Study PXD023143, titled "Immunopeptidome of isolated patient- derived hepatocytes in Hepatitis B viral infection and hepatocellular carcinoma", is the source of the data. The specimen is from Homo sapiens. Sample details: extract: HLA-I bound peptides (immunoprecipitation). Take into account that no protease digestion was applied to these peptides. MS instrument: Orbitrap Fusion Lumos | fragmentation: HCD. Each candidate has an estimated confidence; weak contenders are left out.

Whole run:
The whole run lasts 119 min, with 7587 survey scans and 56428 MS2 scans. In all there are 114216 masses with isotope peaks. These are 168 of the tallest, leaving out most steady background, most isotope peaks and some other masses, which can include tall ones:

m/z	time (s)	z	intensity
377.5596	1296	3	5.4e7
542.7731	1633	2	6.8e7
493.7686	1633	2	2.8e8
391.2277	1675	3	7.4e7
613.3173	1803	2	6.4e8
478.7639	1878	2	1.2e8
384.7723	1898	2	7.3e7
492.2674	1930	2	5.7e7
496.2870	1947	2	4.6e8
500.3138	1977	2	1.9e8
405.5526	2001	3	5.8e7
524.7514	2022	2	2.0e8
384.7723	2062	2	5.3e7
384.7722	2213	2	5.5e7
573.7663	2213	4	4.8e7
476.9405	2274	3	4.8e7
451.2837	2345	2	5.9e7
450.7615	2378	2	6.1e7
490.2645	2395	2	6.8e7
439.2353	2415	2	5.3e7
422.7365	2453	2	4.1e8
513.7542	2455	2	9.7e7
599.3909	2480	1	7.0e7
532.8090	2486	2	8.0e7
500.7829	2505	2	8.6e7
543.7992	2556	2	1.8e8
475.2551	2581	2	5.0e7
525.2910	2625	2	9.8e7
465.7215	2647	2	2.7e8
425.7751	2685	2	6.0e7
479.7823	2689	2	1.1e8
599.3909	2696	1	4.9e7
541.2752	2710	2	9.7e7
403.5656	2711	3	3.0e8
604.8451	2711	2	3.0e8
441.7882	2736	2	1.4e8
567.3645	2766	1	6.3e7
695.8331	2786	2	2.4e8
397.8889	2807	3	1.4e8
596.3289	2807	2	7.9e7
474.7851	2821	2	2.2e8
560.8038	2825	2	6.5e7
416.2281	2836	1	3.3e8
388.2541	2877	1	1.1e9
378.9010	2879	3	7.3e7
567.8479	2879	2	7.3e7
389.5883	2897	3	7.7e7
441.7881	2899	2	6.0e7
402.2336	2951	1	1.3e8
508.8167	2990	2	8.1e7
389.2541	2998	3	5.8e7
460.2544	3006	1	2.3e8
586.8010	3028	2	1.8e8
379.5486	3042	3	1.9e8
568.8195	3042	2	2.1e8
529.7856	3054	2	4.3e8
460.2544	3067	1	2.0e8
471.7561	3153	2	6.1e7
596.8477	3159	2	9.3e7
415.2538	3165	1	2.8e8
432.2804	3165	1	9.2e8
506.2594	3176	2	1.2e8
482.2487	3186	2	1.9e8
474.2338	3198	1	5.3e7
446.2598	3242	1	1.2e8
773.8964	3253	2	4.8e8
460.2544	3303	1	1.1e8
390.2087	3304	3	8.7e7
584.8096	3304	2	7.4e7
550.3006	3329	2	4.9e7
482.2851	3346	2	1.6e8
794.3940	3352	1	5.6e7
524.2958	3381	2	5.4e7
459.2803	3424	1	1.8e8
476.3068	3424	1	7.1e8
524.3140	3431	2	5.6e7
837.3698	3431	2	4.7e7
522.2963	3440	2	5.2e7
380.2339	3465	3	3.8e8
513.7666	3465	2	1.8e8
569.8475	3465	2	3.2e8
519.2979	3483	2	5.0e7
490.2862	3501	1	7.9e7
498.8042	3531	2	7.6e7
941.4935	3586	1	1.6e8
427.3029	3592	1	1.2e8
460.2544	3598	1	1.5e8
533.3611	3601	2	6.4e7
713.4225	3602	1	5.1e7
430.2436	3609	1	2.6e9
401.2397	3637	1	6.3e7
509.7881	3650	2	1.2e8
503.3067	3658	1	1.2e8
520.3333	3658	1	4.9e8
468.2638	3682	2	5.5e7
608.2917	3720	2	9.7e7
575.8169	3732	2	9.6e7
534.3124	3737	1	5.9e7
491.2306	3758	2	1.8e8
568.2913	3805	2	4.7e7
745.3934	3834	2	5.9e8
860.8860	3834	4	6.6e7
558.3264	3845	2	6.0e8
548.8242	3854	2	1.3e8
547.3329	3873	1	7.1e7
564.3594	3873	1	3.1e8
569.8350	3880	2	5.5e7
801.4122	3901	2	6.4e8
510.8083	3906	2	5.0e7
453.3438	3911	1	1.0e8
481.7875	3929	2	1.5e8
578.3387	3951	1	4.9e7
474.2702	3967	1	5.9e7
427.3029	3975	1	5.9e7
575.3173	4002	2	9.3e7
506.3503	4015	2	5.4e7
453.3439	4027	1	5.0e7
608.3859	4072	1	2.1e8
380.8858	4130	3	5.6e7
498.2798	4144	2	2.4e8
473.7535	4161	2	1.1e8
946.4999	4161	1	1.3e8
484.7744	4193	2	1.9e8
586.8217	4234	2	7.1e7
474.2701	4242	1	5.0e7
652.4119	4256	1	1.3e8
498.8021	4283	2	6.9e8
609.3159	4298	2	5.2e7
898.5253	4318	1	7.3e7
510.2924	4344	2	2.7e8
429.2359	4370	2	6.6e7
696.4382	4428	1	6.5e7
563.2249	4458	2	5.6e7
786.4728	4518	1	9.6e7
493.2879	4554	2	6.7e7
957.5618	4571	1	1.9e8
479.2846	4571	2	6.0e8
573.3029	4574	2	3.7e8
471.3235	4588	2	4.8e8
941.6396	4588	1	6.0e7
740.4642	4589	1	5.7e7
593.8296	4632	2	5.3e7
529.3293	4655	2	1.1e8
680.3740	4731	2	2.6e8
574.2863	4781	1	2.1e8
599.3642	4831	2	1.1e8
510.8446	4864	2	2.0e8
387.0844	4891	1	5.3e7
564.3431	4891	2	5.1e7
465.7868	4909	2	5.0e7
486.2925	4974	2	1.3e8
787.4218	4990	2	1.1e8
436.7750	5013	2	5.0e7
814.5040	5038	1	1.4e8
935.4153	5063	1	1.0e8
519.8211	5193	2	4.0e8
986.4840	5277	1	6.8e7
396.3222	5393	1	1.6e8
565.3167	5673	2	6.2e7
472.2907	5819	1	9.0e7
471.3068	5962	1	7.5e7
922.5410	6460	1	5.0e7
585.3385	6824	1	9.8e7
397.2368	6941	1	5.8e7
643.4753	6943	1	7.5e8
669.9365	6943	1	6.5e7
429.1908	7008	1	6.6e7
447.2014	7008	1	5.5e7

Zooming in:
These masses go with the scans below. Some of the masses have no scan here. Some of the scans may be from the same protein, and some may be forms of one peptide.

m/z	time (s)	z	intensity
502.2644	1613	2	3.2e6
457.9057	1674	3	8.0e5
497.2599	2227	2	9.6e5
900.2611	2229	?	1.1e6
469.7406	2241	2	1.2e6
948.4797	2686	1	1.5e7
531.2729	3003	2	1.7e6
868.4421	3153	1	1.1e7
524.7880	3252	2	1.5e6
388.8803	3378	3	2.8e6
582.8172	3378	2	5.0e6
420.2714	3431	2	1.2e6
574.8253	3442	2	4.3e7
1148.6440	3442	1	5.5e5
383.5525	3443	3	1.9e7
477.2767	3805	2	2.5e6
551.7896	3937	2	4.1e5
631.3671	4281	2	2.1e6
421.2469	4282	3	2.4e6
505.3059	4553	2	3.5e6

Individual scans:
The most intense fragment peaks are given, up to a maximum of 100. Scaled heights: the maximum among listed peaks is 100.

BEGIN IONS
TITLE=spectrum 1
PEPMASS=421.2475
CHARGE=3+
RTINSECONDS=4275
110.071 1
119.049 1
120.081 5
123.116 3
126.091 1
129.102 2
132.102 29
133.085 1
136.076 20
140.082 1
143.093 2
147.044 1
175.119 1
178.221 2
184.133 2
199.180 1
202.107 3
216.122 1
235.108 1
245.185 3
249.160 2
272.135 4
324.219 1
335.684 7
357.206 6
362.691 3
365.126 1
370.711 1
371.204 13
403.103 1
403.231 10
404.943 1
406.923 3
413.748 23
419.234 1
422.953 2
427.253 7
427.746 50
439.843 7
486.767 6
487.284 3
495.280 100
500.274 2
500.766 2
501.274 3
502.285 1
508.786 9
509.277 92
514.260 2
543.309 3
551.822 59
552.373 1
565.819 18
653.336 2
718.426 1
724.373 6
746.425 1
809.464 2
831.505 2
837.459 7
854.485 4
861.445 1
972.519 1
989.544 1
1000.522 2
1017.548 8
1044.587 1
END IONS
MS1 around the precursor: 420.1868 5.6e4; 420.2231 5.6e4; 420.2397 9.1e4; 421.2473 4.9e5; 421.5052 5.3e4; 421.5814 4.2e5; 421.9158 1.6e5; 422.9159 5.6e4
First choice: RDLERALYLL - 99%
Annotation:
y1 +L 132.102
y2 +L 245.185
b2 +RD 272.135
b4 +LE 514.260
b5^2 +R 335.684
b6^2 +A 371.204
b7 +L 854.485
b7^2 427.746
b8 +Y 1017.548
b8^2 509.277
b9^2 +L 565.819
y8-17^2 487.284
b5-17 653.336
b6-17 724.373
b6-17^2 362.691
b7-17 837.459
b7-17^2 419.234
b8-17 1000.522
b8-18^2 500.274
b8-17^2 500.766
imm(Y) 136.076

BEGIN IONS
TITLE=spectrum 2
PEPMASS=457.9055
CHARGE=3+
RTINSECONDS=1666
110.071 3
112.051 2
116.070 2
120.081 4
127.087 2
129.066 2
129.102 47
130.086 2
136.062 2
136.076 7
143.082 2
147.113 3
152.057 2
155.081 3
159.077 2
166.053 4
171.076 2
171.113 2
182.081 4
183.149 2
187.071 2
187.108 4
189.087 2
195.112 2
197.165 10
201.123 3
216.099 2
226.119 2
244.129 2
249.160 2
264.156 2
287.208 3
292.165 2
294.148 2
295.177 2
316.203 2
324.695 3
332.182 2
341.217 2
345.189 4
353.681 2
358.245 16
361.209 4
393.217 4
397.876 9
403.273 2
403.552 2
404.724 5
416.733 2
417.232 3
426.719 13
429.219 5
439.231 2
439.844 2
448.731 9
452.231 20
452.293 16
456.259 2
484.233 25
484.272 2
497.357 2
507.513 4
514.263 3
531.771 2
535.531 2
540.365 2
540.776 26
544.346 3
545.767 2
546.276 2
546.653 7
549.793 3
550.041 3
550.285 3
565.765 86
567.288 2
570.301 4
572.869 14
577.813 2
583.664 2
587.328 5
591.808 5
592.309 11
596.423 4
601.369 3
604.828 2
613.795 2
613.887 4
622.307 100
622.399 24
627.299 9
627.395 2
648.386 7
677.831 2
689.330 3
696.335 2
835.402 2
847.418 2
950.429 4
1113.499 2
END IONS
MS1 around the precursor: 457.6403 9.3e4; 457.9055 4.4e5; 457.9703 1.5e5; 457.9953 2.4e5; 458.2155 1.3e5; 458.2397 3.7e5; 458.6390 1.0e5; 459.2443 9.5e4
First choice: KIYDREQTRY - 99%
Annotation:
y1 +Y 182.081
y3 +TR 439.231
y4 +Q 567.288
y5 +E 696.335
y6^2 +R 426.719
y7^2 +D 484.233
y8^2 +Y 565.765
y9^2 +I 622.307
y6-17 835.402
y7-17 950.429
y8-17 1113.499
y9-17^2 613.795
precursor-17^3 452.231
imm(Y) 136.076

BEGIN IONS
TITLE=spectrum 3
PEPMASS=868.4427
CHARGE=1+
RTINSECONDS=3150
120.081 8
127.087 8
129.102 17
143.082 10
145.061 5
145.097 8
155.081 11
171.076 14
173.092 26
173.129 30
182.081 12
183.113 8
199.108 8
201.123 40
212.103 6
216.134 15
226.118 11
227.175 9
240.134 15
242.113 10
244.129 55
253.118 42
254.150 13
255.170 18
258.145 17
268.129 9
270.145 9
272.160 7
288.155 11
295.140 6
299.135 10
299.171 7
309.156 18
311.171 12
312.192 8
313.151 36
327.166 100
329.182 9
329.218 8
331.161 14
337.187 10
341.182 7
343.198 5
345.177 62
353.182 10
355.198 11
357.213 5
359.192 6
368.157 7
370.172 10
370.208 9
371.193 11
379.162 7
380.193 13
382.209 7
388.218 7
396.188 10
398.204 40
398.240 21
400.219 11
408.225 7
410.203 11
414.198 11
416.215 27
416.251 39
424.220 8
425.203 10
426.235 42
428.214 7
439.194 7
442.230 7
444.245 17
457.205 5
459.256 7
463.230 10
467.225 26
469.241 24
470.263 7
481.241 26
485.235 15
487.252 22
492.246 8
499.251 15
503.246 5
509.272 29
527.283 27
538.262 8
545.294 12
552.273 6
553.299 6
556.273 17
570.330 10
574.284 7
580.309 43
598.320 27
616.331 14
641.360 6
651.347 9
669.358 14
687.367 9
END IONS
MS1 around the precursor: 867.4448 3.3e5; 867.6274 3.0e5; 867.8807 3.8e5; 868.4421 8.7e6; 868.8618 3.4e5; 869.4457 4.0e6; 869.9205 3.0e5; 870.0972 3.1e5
First choice: SISGVTAAY - 99%
Annotation:
y1 +Y 182.081
y2 +A 253.118
y4 +TA 425.203
b2 +SI 201.123
b3 +S 288.155
b4 +G 345.177
b5 +V 444.245
b6 +T 545.294
b7 +A 616.331
b8 +A 687.367
b4-18 327.166
b5-18 426.235
b6-18 527.283
b7-18 598.320
b8-18 669.358
a2 173.129
a5 416.251
int(SGV-18) 226.118
int(ISG-18) 240.134
int(SGV) 244.129
int(VTA-18) 254.150
int(ISG) 258.145
int(VTA) 272.160
int(GVTA) 329.182
int(VTAA) 343.198
int(ISGV) 357.213

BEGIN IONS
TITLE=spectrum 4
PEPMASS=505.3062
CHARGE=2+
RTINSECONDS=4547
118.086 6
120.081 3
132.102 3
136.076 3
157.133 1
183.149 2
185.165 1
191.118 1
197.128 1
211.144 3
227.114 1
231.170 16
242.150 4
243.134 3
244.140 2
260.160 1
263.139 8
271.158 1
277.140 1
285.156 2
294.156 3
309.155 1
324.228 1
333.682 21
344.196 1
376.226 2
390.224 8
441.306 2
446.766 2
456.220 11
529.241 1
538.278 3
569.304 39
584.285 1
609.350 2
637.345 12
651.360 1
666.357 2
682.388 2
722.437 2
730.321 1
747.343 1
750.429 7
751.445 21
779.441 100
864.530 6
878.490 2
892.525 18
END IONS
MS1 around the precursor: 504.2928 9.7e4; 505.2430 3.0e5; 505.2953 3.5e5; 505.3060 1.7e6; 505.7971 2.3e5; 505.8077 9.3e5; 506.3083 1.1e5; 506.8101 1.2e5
First choice: SRPDLPLLV - 99%
Annotation:
y1 +V 118.086
y2 +L 231.170
y4 +PL 441.306
b2 +SR 244.140
b4 +PD 456.220
b5 +L 569.304
b5^2 285.156
b6 +P 666.357
b6^2 333.682
b7 +L 779.441
b7^2 390.224
b8 +L 892.525
b8^2 446.766
b2-17 227.114
a7 751.445
a8 864.530
int(LP-28) 183.149
int(LP) 211.144
int(LPL) 324.228

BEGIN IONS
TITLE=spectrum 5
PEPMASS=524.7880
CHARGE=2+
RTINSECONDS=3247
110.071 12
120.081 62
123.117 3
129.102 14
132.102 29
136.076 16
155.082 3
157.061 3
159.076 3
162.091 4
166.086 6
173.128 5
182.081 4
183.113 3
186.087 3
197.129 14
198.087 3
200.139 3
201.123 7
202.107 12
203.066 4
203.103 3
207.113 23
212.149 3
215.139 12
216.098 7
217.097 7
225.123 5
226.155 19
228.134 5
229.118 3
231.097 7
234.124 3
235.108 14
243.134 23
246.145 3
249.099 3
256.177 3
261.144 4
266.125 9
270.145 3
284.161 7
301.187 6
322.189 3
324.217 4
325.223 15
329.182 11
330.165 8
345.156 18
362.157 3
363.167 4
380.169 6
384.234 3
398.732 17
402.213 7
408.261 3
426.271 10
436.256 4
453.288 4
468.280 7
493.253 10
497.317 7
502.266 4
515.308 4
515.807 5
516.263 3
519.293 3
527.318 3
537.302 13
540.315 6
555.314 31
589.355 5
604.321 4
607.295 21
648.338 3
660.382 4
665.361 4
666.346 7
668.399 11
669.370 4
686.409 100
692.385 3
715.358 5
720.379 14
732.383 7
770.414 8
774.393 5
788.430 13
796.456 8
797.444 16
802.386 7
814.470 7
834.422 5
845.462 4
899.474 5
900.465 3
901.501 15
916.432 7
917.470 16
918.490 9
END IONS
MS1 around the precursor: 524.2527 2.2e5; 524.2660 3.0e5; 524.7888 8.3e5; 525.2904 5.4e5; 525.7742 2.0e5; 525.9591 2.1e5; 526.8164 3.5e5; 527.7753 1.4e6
First choice: FSQPKVTEL - 99%
Annotation:
y1 +L 132.102
y2 +E 261.144
y5 +KVT 589.355
y6 +P 686.409
y7 +Q 814.470
y8 +S 901.501
b2 +FS 235.108
b3 +Q 363.167
b7 788.430
b8 +E 917.470
y2-18 243.134
y6-18 668.399
y7-18 796.456
y7-17 797.444
y7-18^2 398.732
b2-18 217.097
b3-18 345.156
b6-18 669.370
b7-18 770.414
a2 207.113
int(VT-28) 173.128
int(VT-18) 183.113
int(SQ-18) 198.087
int(VT) 201.123
int(TE-28) 203.103
int(SQ) 216.098
int(PK) 226.155
int(TE) 231.097
int(PKV) 325.223
int(VTE) 330.165
int(PKVT) 426.271
int(PKVTE) 555.314
imm(F) 120.081

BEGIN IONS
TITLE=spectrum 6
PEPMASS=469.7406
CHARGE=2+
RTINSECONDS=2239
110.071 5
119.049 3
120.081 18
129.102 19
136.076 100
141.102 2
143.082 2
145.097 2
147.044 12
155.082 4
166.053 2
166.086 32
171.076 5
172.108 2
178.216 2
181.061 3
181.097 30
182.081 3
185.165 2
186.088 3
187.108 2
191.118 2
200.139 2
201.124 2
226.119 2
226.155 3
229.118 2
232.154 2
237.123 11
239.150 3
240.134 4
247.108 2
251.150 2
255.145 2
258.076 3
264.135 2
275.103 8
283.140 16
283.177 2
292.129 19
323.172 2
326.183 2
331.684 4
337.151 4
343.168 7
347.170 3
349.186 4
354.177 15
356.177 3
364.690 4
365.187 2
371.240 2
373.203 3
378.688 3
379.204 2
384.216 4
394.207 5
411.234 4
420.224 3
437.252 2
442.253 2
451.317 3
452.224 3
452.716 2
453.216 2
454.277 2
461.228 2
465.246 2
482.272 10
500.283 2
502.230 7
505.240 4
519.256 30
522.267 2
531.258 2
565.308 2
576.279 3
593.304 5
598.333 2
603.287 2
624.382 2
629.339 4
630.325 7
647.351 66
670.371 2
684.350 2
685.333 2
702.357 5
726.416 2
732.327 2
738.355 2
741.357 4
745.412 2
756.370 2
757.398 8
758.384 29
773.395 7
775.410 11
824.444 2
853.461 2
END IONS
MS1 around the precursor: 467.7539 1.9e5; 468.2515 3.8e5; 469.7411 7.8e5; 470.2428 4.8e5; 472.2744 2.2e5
First choice: YQKPGQAF - 99%
Annotation:
y1 +F 166.086
y2 +A 237.123
y5 +PGQ 519.256
y6 +K 647.351
y7 +Q 775.410
b2 +YQ 292.129
b3 +K 420.224
b6 +PGQ 702.357
b7 +A 773.395
y3-18 347.170
y5-17 502.230
y6-17 630.325
y7-17 758.384
b2-17 275.103
b6-18 684.350
b6-17 685.333
b6-17^2 343.168
b7-17 756.370
b7-17^2 378.688
a2 264.135
precursor-17^2 461.228
int(PG) 155.082
int(GQ) 186.088
int(KP) 226.155
int(PGQ) 283.140
int(KPG) 283.177
int(PGQA) 354.177
int(QKPG) 411.234
imm(F) 120.081
imm(Y) 136.076

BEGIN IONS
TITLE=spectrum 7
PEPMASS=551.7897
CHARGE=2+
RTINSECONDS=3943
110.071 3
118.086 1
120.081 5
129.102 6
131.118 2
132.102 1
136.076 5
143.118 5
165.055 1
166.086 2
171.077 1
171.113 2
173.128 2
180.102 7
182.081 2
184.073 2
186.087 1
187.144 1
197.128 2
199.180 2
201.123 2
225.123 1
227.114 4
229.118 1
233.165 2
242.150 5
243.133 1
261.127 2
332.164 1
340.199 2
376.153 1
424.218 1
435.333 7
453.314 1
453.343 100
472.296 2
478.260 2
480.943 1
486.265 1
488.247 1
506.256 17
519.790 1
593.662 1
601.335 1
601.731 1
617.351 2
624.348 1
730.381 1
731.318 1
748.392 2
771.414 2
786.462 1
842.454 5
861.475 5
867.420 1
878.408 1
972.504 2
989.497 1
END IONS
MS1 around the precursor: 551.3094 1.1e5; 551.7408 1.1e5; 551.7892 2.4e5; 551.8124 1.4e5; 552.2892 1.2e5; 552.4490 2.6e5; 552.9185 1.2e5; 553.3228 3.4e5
First choice: IM(ox)AFNGIIHA - 90%
Annotation:
y2 +HA 227.114
y3 +I 340.199
y6 +NGI 624.348
y7 +F 771.414
y8 +A 842.454
y9 +M(ox) 989.497
b2 +IM(ox) 261.127
b3 +A 332.164
b2-64 197.128
precursor-64^2 519.790
imm(H) 110.071
imm(F) 120.081

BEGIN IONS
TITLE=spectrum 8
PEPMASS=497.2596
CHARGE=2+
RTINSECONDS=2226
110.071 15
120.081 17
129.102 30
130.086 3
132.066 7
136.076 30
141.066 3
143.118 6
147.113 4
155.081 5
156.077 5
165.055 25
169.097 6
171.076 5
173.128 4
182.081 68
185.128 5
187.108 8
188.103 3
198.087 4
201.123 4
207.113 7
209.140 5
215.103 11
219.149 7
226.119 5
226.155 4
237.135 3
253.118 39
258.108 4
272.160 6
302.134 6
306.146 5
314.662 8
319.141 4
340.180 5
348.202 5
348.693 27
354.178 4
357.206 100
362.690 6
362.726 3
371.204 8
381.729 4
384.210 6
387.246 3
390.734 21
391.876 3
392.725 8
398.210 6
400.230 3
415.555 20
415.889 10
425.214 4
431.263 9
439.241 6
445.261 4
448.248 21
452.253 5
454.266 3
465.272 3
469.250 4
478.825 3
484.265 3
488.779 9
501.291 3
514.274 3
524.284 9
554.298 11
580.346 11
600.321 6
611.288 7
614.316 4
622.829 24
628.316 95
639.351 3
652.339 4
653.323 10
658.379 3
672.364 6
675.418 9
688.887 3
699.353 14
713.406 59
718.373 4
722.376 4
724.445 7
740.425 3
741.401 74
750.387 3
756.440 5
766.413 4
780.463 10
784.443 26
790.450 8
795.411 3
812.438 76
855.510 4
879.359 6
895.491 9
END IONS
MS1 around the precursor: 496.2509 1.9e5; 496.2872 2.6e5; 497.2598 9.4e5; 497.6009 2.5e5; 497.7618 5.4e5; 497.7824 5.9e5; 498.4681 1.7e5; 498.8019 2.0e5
First choice: GSVRNNIAY - 99%
Annotation:
y1 +Y 182.081
y2 +A 253.118
y6 750.387
b4 400.230
b5 +N 514.274
b6 +N 628.316
b6^2 314.662
b7 +I 741.401
b7^2 371.204
b8 +A 812.438
b3-18 226.119
b6-17 611.288
b6-17^2 306.146
b7-17^2 362.690
b8-17 795.411
b8-17^2 398.210
a6 600.321
a7 713.406
a8 784.443
int(VRNN) 484.265
imm(Y) 136.076
Looks chimeric with: VDSLKKAFS, 2+, precursor 497.78. Ions: b2 215.103, b3 302.134, y4 452.253, y5 580.346, y7 780.463, y8 895.491

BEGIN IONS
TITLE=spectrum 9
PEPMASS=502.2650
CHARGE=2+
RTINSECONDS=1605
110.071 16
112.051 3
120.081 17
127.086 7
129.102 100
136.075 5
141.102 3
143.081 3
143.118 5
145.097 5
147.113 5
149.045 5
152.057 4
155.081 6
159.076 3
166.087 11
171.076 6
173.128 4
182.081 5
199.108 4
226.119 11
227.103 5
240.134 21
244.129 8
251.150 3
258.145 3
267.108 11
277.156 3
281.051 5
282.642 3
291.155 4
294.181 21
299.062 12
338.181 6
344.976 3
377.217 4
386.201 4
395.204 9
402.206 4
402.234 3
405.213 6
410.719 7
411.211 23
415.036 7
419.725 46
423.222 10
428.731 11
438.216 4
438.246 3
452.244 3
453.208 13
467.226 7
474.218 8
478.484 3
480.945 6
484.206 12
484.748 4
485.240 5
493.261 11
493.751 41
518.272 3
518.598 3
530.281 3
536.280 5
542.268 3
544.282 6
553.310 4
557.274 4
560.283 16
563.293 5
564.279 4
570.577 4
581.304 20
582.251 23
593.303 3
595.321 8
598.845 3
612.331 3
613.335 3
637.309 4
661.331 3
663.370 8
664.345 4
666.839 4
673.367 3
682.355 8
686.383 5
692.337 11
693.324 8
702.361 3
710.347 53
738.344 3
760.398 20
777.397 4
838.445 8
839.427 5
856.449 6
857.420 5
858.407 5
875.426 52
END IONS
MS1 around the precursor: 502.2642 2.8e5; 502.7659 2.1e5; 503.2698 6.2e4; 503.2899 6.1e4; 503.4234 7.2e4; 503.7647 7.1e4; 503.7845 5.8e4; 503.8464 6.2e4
First choice: KDSLHEKF - 99%
Annotation:
y1 +F 166.087
y2 +K 294.181
y3 +E 423.222
y4 +H 560.283
y5 +L 673.367
y6 +S 760.398
y7 +D 875.426
y7^2 438.216
b2 +KD 244.129
b5 +SLH 581.304
b5^2 291.155
b6 +E 710.347
b7 +K 838.445
b7^2 419.725
y2-17 277.156
y3-18 405.213
y4-18 542.268
y7-18 857.420
y7-17 858.407
b2-18 226.119
b2-17 227.103
b5-18 563.293
b5-17 564.279
b5-17^2 282.642
b6-18 692.337
b6-17 693.324
b7-18^2 410.719
b7-17^2 411.211
a5 553.310
a6 682.355
precursor-18^2 493.261
precursor-17^2 493.751
int(EK-18) 240.134
int(LH) 251.150
int(EK) 258.145
int(HE) 267.108
int(SLH) 338.181
int(HEK) 395.204
int(DSLH) 453.208
int(SLHE) 467.226
imm(H) 110.071
imm(F) 120.081

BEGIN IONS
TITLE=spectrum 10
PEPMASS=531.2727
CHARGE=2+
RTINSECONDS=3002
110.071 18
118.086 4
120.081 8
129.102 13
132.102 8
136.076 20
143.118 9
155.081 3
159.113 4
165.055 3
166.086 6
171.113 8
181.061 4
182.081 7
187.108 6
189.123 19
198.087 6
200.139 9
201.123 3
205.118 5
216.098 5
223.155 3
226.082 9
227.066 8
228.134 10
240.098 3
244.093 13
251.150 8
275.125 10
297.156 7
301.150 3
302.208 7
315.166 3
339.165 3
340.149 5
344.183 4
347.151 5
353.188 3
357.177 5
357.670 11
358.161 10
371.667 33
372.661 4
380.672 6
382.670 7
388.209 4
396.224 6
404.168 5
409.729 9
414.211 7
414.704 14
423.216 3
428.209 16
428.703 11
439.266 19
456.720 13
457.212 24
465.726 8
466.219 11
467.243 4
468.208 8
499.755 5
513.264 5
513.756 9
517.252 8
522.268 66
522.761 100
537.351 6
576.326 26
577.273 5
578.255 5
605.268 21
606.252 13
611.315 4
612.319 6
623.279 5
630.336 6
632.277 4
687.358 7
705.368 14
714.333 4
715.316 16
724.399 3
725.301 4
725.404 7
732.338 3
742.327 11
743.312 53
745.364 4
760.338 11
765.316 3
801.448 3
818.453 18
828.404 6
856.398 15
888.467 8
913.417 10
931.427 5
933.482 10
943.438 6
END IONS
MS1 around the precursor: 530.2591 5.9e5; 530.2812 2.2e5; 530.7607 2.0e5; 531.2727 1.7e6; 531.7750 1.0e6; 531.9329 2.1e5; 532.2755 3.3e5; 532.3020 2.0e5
First choice: QDLEHHLGL - 99%
Annotation:
y1 +L 132.102
y2 +G 189.123
y3 +L 302.208
y4 +H 439.266
y5 +H 576.326
y6 +E 705.368
y6^2 353.188
y7 +L 818.453
y7^2 409.729
y8 +D 933.482
y8^2 467.243
b2 +QD 244.093
b3 +L 357.177
b5 +EH 623.279
b6 +H 760.338
b6^2 380.672
b8^2 +LG 465.726
y2-18 171.113
y6-18 687.358
y6-18^2 344.183
b2-18 226.082
b2-17 227.066
b3-18 339.165
b3-17 340.149
b4-18 468.208
b5-18 605.268
b5-17 606.252
b6-18 742.327
b6-17 743.312
b6-18^2 371.667
b7-17 856.398
b7-18^2 428.209
b7-17^2 428.703
b8-17 913.417
b8-18^2 456.720
b8-17^2 457.212
a2 216.098
a6 732.338
precursor-18^2 522.268
precursor-17^2 522.761
int(HL-28) 223.155
int(HL) 251.150
int(HH) 275.125
int(DLE) 358.161
int(HHL) 388.209
int(EHH) 404.168
int(LEHH) 517.252
imm(H) 110.071

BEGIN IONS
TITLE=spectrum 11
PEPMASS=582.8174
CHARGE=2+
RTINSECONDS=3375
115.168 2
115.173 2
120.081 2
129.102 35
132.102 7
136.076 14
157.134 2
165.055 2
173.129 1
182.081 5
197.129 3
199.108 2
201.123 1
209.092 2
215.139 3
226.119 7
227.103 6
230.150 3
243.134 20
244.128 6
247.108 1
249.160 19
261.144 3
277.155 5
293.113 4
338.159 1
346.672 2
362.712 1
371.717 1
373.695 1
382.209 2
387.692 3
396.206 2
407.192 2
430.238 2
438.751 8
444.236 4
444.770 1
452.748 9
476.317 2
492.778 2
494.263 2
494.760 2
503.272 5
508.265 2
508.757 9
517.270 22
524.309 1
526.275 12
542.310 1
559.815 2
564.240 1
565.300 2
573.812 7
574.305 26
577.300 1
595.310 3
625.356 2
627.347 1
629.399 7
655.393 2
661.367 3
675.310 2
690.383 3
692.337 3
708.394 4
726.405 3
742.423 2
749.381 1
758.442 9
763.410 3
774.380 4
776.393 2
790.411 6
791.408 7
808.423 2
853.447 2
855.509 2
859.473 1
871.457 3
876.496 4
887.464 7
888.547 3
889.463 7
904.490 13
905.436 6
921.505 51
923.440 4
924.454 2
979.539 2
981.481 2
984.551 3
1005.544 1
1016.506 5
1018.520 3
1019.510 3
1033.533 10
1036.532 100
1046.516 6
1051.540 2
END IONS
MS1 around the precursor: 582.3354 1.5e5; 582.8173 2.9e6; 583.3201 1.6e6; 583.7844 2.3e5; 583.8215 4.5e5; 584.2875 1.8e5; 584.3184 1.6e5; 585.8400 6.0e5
First choice: KDYERVLEL - 99%
Annotation:
y1 +L 132.102
y2 +E 261.144
y5 +RVL 629.399
y6 +E 758.442
y7 +Y 921.505
y8 +D 1036.532
b2 +KD 244.128
b3 +Y 407.192
b5 +ER 692.337
b5^2 346.672
b6 +V 791.408
b6^2 396.206
b7 +L 904.490
b7^2 452.748
b8 +E 1033.533
b8^2 517.270
y2-18 243.134
y8-18 1018.520
y8-17 1019.510
b2-18 226.119
b2-17 227.103
b5-17 675.310
b5-17^2 338.159
b6-17 774.380
b6-17^2 387.692
b7-17 887.464
b7-17^2 444.236
b8-17 1016.506
b8-18^2 508.265
b8-17^2 508.757
a6 763.410
a7 876.496
a8 1005.544
precursor-18^2 573.812
precursor-17^2 574.305
int(YE) 293.113
int(DYER) 564.240
imm(Y) 136.076
Looks chimeric with: YIYTTKTLY, 2+, precursor 583.31. Ions: y1 182.081, b2 277.155, y4 524.309, y5 625.356, y6 726.405, b7 871.457, y7 889.463

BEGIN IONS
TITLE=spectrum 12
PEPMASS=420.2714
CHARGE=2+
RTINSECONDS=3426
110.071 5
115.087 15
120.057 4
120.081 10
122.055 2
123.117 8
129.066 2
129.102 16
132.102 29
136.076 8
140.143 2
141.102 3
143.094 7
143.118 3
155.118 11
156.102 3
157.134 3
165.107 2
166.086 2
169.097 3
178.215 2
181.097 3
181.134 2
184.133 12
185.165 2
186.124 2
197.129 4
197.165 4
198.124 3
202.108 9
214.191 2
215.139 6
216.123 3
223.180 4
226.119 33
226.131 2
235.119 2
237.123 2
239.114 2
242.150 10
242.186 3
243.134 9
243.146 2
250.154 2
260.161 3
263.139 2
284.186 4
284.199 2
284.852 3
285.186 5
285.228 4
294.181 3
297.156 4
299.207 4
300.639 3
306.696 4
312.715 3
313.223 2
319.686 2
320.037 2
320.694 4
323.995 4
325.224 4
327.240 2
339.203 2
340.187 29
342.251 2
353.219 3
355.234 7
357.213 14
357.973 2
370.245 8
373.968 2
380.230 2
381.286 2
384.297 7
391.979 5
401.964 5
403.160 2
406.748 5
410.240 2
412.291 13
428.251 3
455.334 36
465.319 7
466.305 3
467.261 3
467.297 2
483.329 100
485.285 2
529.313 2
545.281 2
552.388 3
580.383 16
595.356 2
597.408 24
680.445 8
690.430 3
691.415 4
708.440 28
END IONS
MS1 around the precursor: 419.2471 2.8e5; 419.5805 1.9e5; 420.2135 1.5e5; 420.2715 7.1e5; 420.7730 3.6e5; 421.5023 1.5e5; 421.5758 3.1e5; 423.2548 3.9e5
First choice: KLGLAPQI - 50%; alternatively KLGIAPQI - 50%
These differ only by I and L, which have the same mass.
Annotation, taking the likeliest candidate:
y1 +I 132.102
y2 +Q 260.161
y3 +P 357.213
y4 +A 428.251
b2 +KL 242.186
b3 +G 299.207
b4 +L 412.291
b5 +A 483.329
b6 +P 580.383
b7 +Q 708.440
y2-18 242.150
y2-17 243.134
y3-18 339.203
y3-17 340.187
y4-18 410.240
b5-18 465.319
b5-17 466.305
b7-18 690.430
b7-17 691.415
a2 214.191
a4 384.297
a5 455.334
a6 552.388
a7 680.445
int(LGL) 284.199
int(APQ) 297.156
int(LGLA) 355.234

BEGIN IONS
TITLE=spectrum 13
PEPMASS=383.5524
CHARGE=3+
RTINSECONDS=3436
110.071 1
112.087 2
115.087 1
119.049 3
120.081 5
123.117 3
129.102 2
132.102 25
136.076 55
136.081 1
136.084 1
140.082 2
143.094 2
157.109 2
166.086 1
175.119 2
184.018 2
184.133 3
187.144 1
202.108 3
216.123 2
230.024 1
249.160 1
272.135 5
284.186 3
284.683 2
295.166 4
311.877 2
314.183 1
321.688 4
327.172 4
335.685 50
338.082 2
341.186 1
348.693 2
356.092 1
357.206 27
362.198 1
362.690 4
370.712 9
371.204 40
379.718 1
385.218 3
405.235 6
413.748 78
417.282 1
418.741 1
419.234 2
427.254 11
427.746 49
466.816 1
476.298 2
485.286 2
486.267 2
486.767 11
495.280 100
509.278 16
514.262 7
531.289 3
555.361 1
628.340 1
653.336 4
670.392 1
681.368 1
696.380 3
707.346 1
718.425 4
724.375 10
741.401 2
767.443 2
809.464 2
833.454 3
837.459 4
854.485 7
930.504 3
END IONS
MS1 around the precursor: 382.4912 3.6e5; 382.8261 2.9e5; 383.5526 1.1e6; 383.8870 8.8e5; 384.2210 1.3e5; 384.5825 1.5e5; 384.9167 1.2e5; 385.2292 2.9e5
Against scan 1, this peptide measures about 113.09 Da lighter. Recurring here: that scan's b2, b4, b5^2, b6^2, b7, b7^2, b8^2 and y1.
First choice: RDLERALYL - 99%
Annotation:
y1 +L 132.102
y2 +Y 295.166
b2 +RD 272.135
b3 +L 385.218
b4 +E 514.262
b5^2 +R 335.685
b6 +A 741.401
b6^2 371.204
b7 +L 854.485
b7^2 427.746
b8^2 +Y 509.278
b5-17 653.336
b5-17^2 327.172
b6-17 724.375
b6-18^2 362.198
b6-17^2 362.690
b7-17 837.459
b7-18^2 418.741
b7-17^2 419.234
a4 486.267
imm(R-17) 112.087
imm(Y) 136.076

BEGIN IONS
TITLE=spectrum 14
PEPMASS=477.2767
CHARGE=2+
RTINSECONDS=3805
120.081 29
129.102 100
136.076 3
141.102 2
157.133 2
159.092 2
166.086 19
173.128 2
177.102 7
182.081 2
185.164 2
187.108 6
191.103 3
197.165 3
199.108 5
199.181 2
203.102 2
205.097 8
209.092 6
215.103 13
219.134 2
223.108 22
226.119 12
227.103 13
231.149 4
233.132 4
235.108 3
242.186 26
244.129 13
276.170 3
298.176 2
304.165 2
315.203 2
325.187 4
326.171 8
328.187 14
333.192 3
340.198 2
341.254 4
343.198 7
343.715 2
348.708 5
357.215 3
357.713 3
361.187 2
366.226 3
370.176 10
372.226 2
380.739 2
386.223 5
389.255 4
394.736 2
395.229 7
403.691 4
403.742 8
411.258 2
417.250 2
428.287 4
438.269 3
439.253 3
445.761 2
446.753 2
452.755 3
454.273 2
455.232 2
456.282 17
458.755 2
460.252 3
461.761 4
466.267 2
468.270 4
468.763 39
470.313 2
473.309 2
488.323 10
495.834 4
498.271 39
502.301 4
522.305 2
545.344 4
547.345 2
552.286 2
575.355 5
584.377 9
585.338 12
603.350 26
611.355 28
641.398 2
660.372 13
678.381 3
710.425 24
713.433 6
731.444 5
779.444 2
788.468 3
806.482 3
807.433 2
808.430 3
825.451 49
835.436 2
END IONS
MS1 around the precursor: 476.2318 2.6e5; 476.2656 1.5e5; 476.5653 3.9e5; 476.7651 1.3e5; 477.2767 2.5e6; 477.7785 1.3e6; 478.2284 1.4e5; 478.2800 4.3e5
First choice: KDVLKFGF - 99%
Annotation:
y1 +F 166.086
y2 +G 223.108
y3 +F 370.176
y4 +K 498.271
y5 +L 611.355
y6 +V 710.425
y7 +D 825.451
b2 +KD 244.129
b3 +V 343.198
b4 +L 456.282
b5 +K 584.377
b6 +F 731.444
b6^2 366.226
b7 +G 788.468
b7^2 394.736
y2-18 205.097
y7-18 807.433
y7-17 808.430
b2-18 226.119
b2-17 227.103
b3-18 325.187
b3-17 326.171
b4-18 438.269
b4-17 439.253
b6-18 713.433
b6-17^2 357.713
b7-17^2 386.223
a3 315.203
a4 428.287
precursor-18^2 468.270
precursor-17^2 468.763
int(DV-28) 187.108
int(DV) 215.103
int(LK) 242.186
int(KF) 276.170
int(DVL) 328.187
int(KFG) 333.192
int(VLK) 341.254
int(LKF) 389.255
int(VLKF) 488.323
imm(F) 120.081

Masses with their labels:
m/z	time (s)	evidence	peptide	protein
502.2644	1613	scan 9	KDSLHEKF	IQGAP1
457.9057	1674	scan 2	KIYDREQTRY	IQGAP1
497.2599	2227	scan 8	GSVRNNIAY	TAP2
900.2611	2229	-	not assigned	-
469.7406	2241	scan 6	YQKPGQAF	STAB1
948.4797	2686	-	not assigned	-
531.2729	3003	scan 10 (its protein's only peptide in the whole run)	QDLEHHLGL	RABGAP1 (rests on one peptide)
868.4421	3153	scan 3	SISGVTAAY	IQGAP1
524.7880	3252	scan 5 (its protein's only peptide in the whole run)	FSQPKVTEL	TREX1 (rests on one peptide)
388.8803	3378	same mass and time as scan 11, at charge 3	KDYERVLEL	RPAP3
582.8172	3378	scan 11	KDYERVLEL	RPAP3
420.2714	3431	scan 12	KLGLAPQI (I or L uncertain)	IQGAP1 (or a close relative)
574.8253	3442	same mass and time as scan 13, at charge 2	RDLERALYL	TAP2
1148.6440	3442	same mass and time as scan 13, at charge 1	RDLERALYL	TAP2
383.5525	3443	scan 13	RDLERALYL	TAP2
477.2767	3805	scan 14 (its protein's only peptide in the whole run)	KDVLKFGF	SNIP1 (rests on one peptide)
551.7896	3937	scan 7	IM(ox)AFNGIIHA	STAB1
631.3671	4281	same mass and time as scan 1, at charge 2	RDLERALYLL	TAP2
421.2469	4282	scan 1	RDLERALYLL	TAP2
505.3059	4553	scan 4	SRPDLPLLV	TAP2

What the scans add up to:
- Scans 1, 4, 8 and 13: 4 peptides of Antigen peptide transporter 2 (TAP2, Q03519). These scans cover residues 145-153, 369-378 and 558-566 of its 686 residues.
- Scans 2, 3, 9 and 12: 4 peptides of Ras GTPase-activating-like protein IQGAP1 (IQGAP1, P46940). These scans cover residues 94-103, 161-168, 728-736 and 1168-1175 of its 1657 residues. 1 of the peptides could also come from a close relative.
- Scans 6 and 7: 2 peptides of Stabilin-1 (STAB1, Q9NY15). These scans cover residues 292-299 and 2445-2454 of its 2570 residues.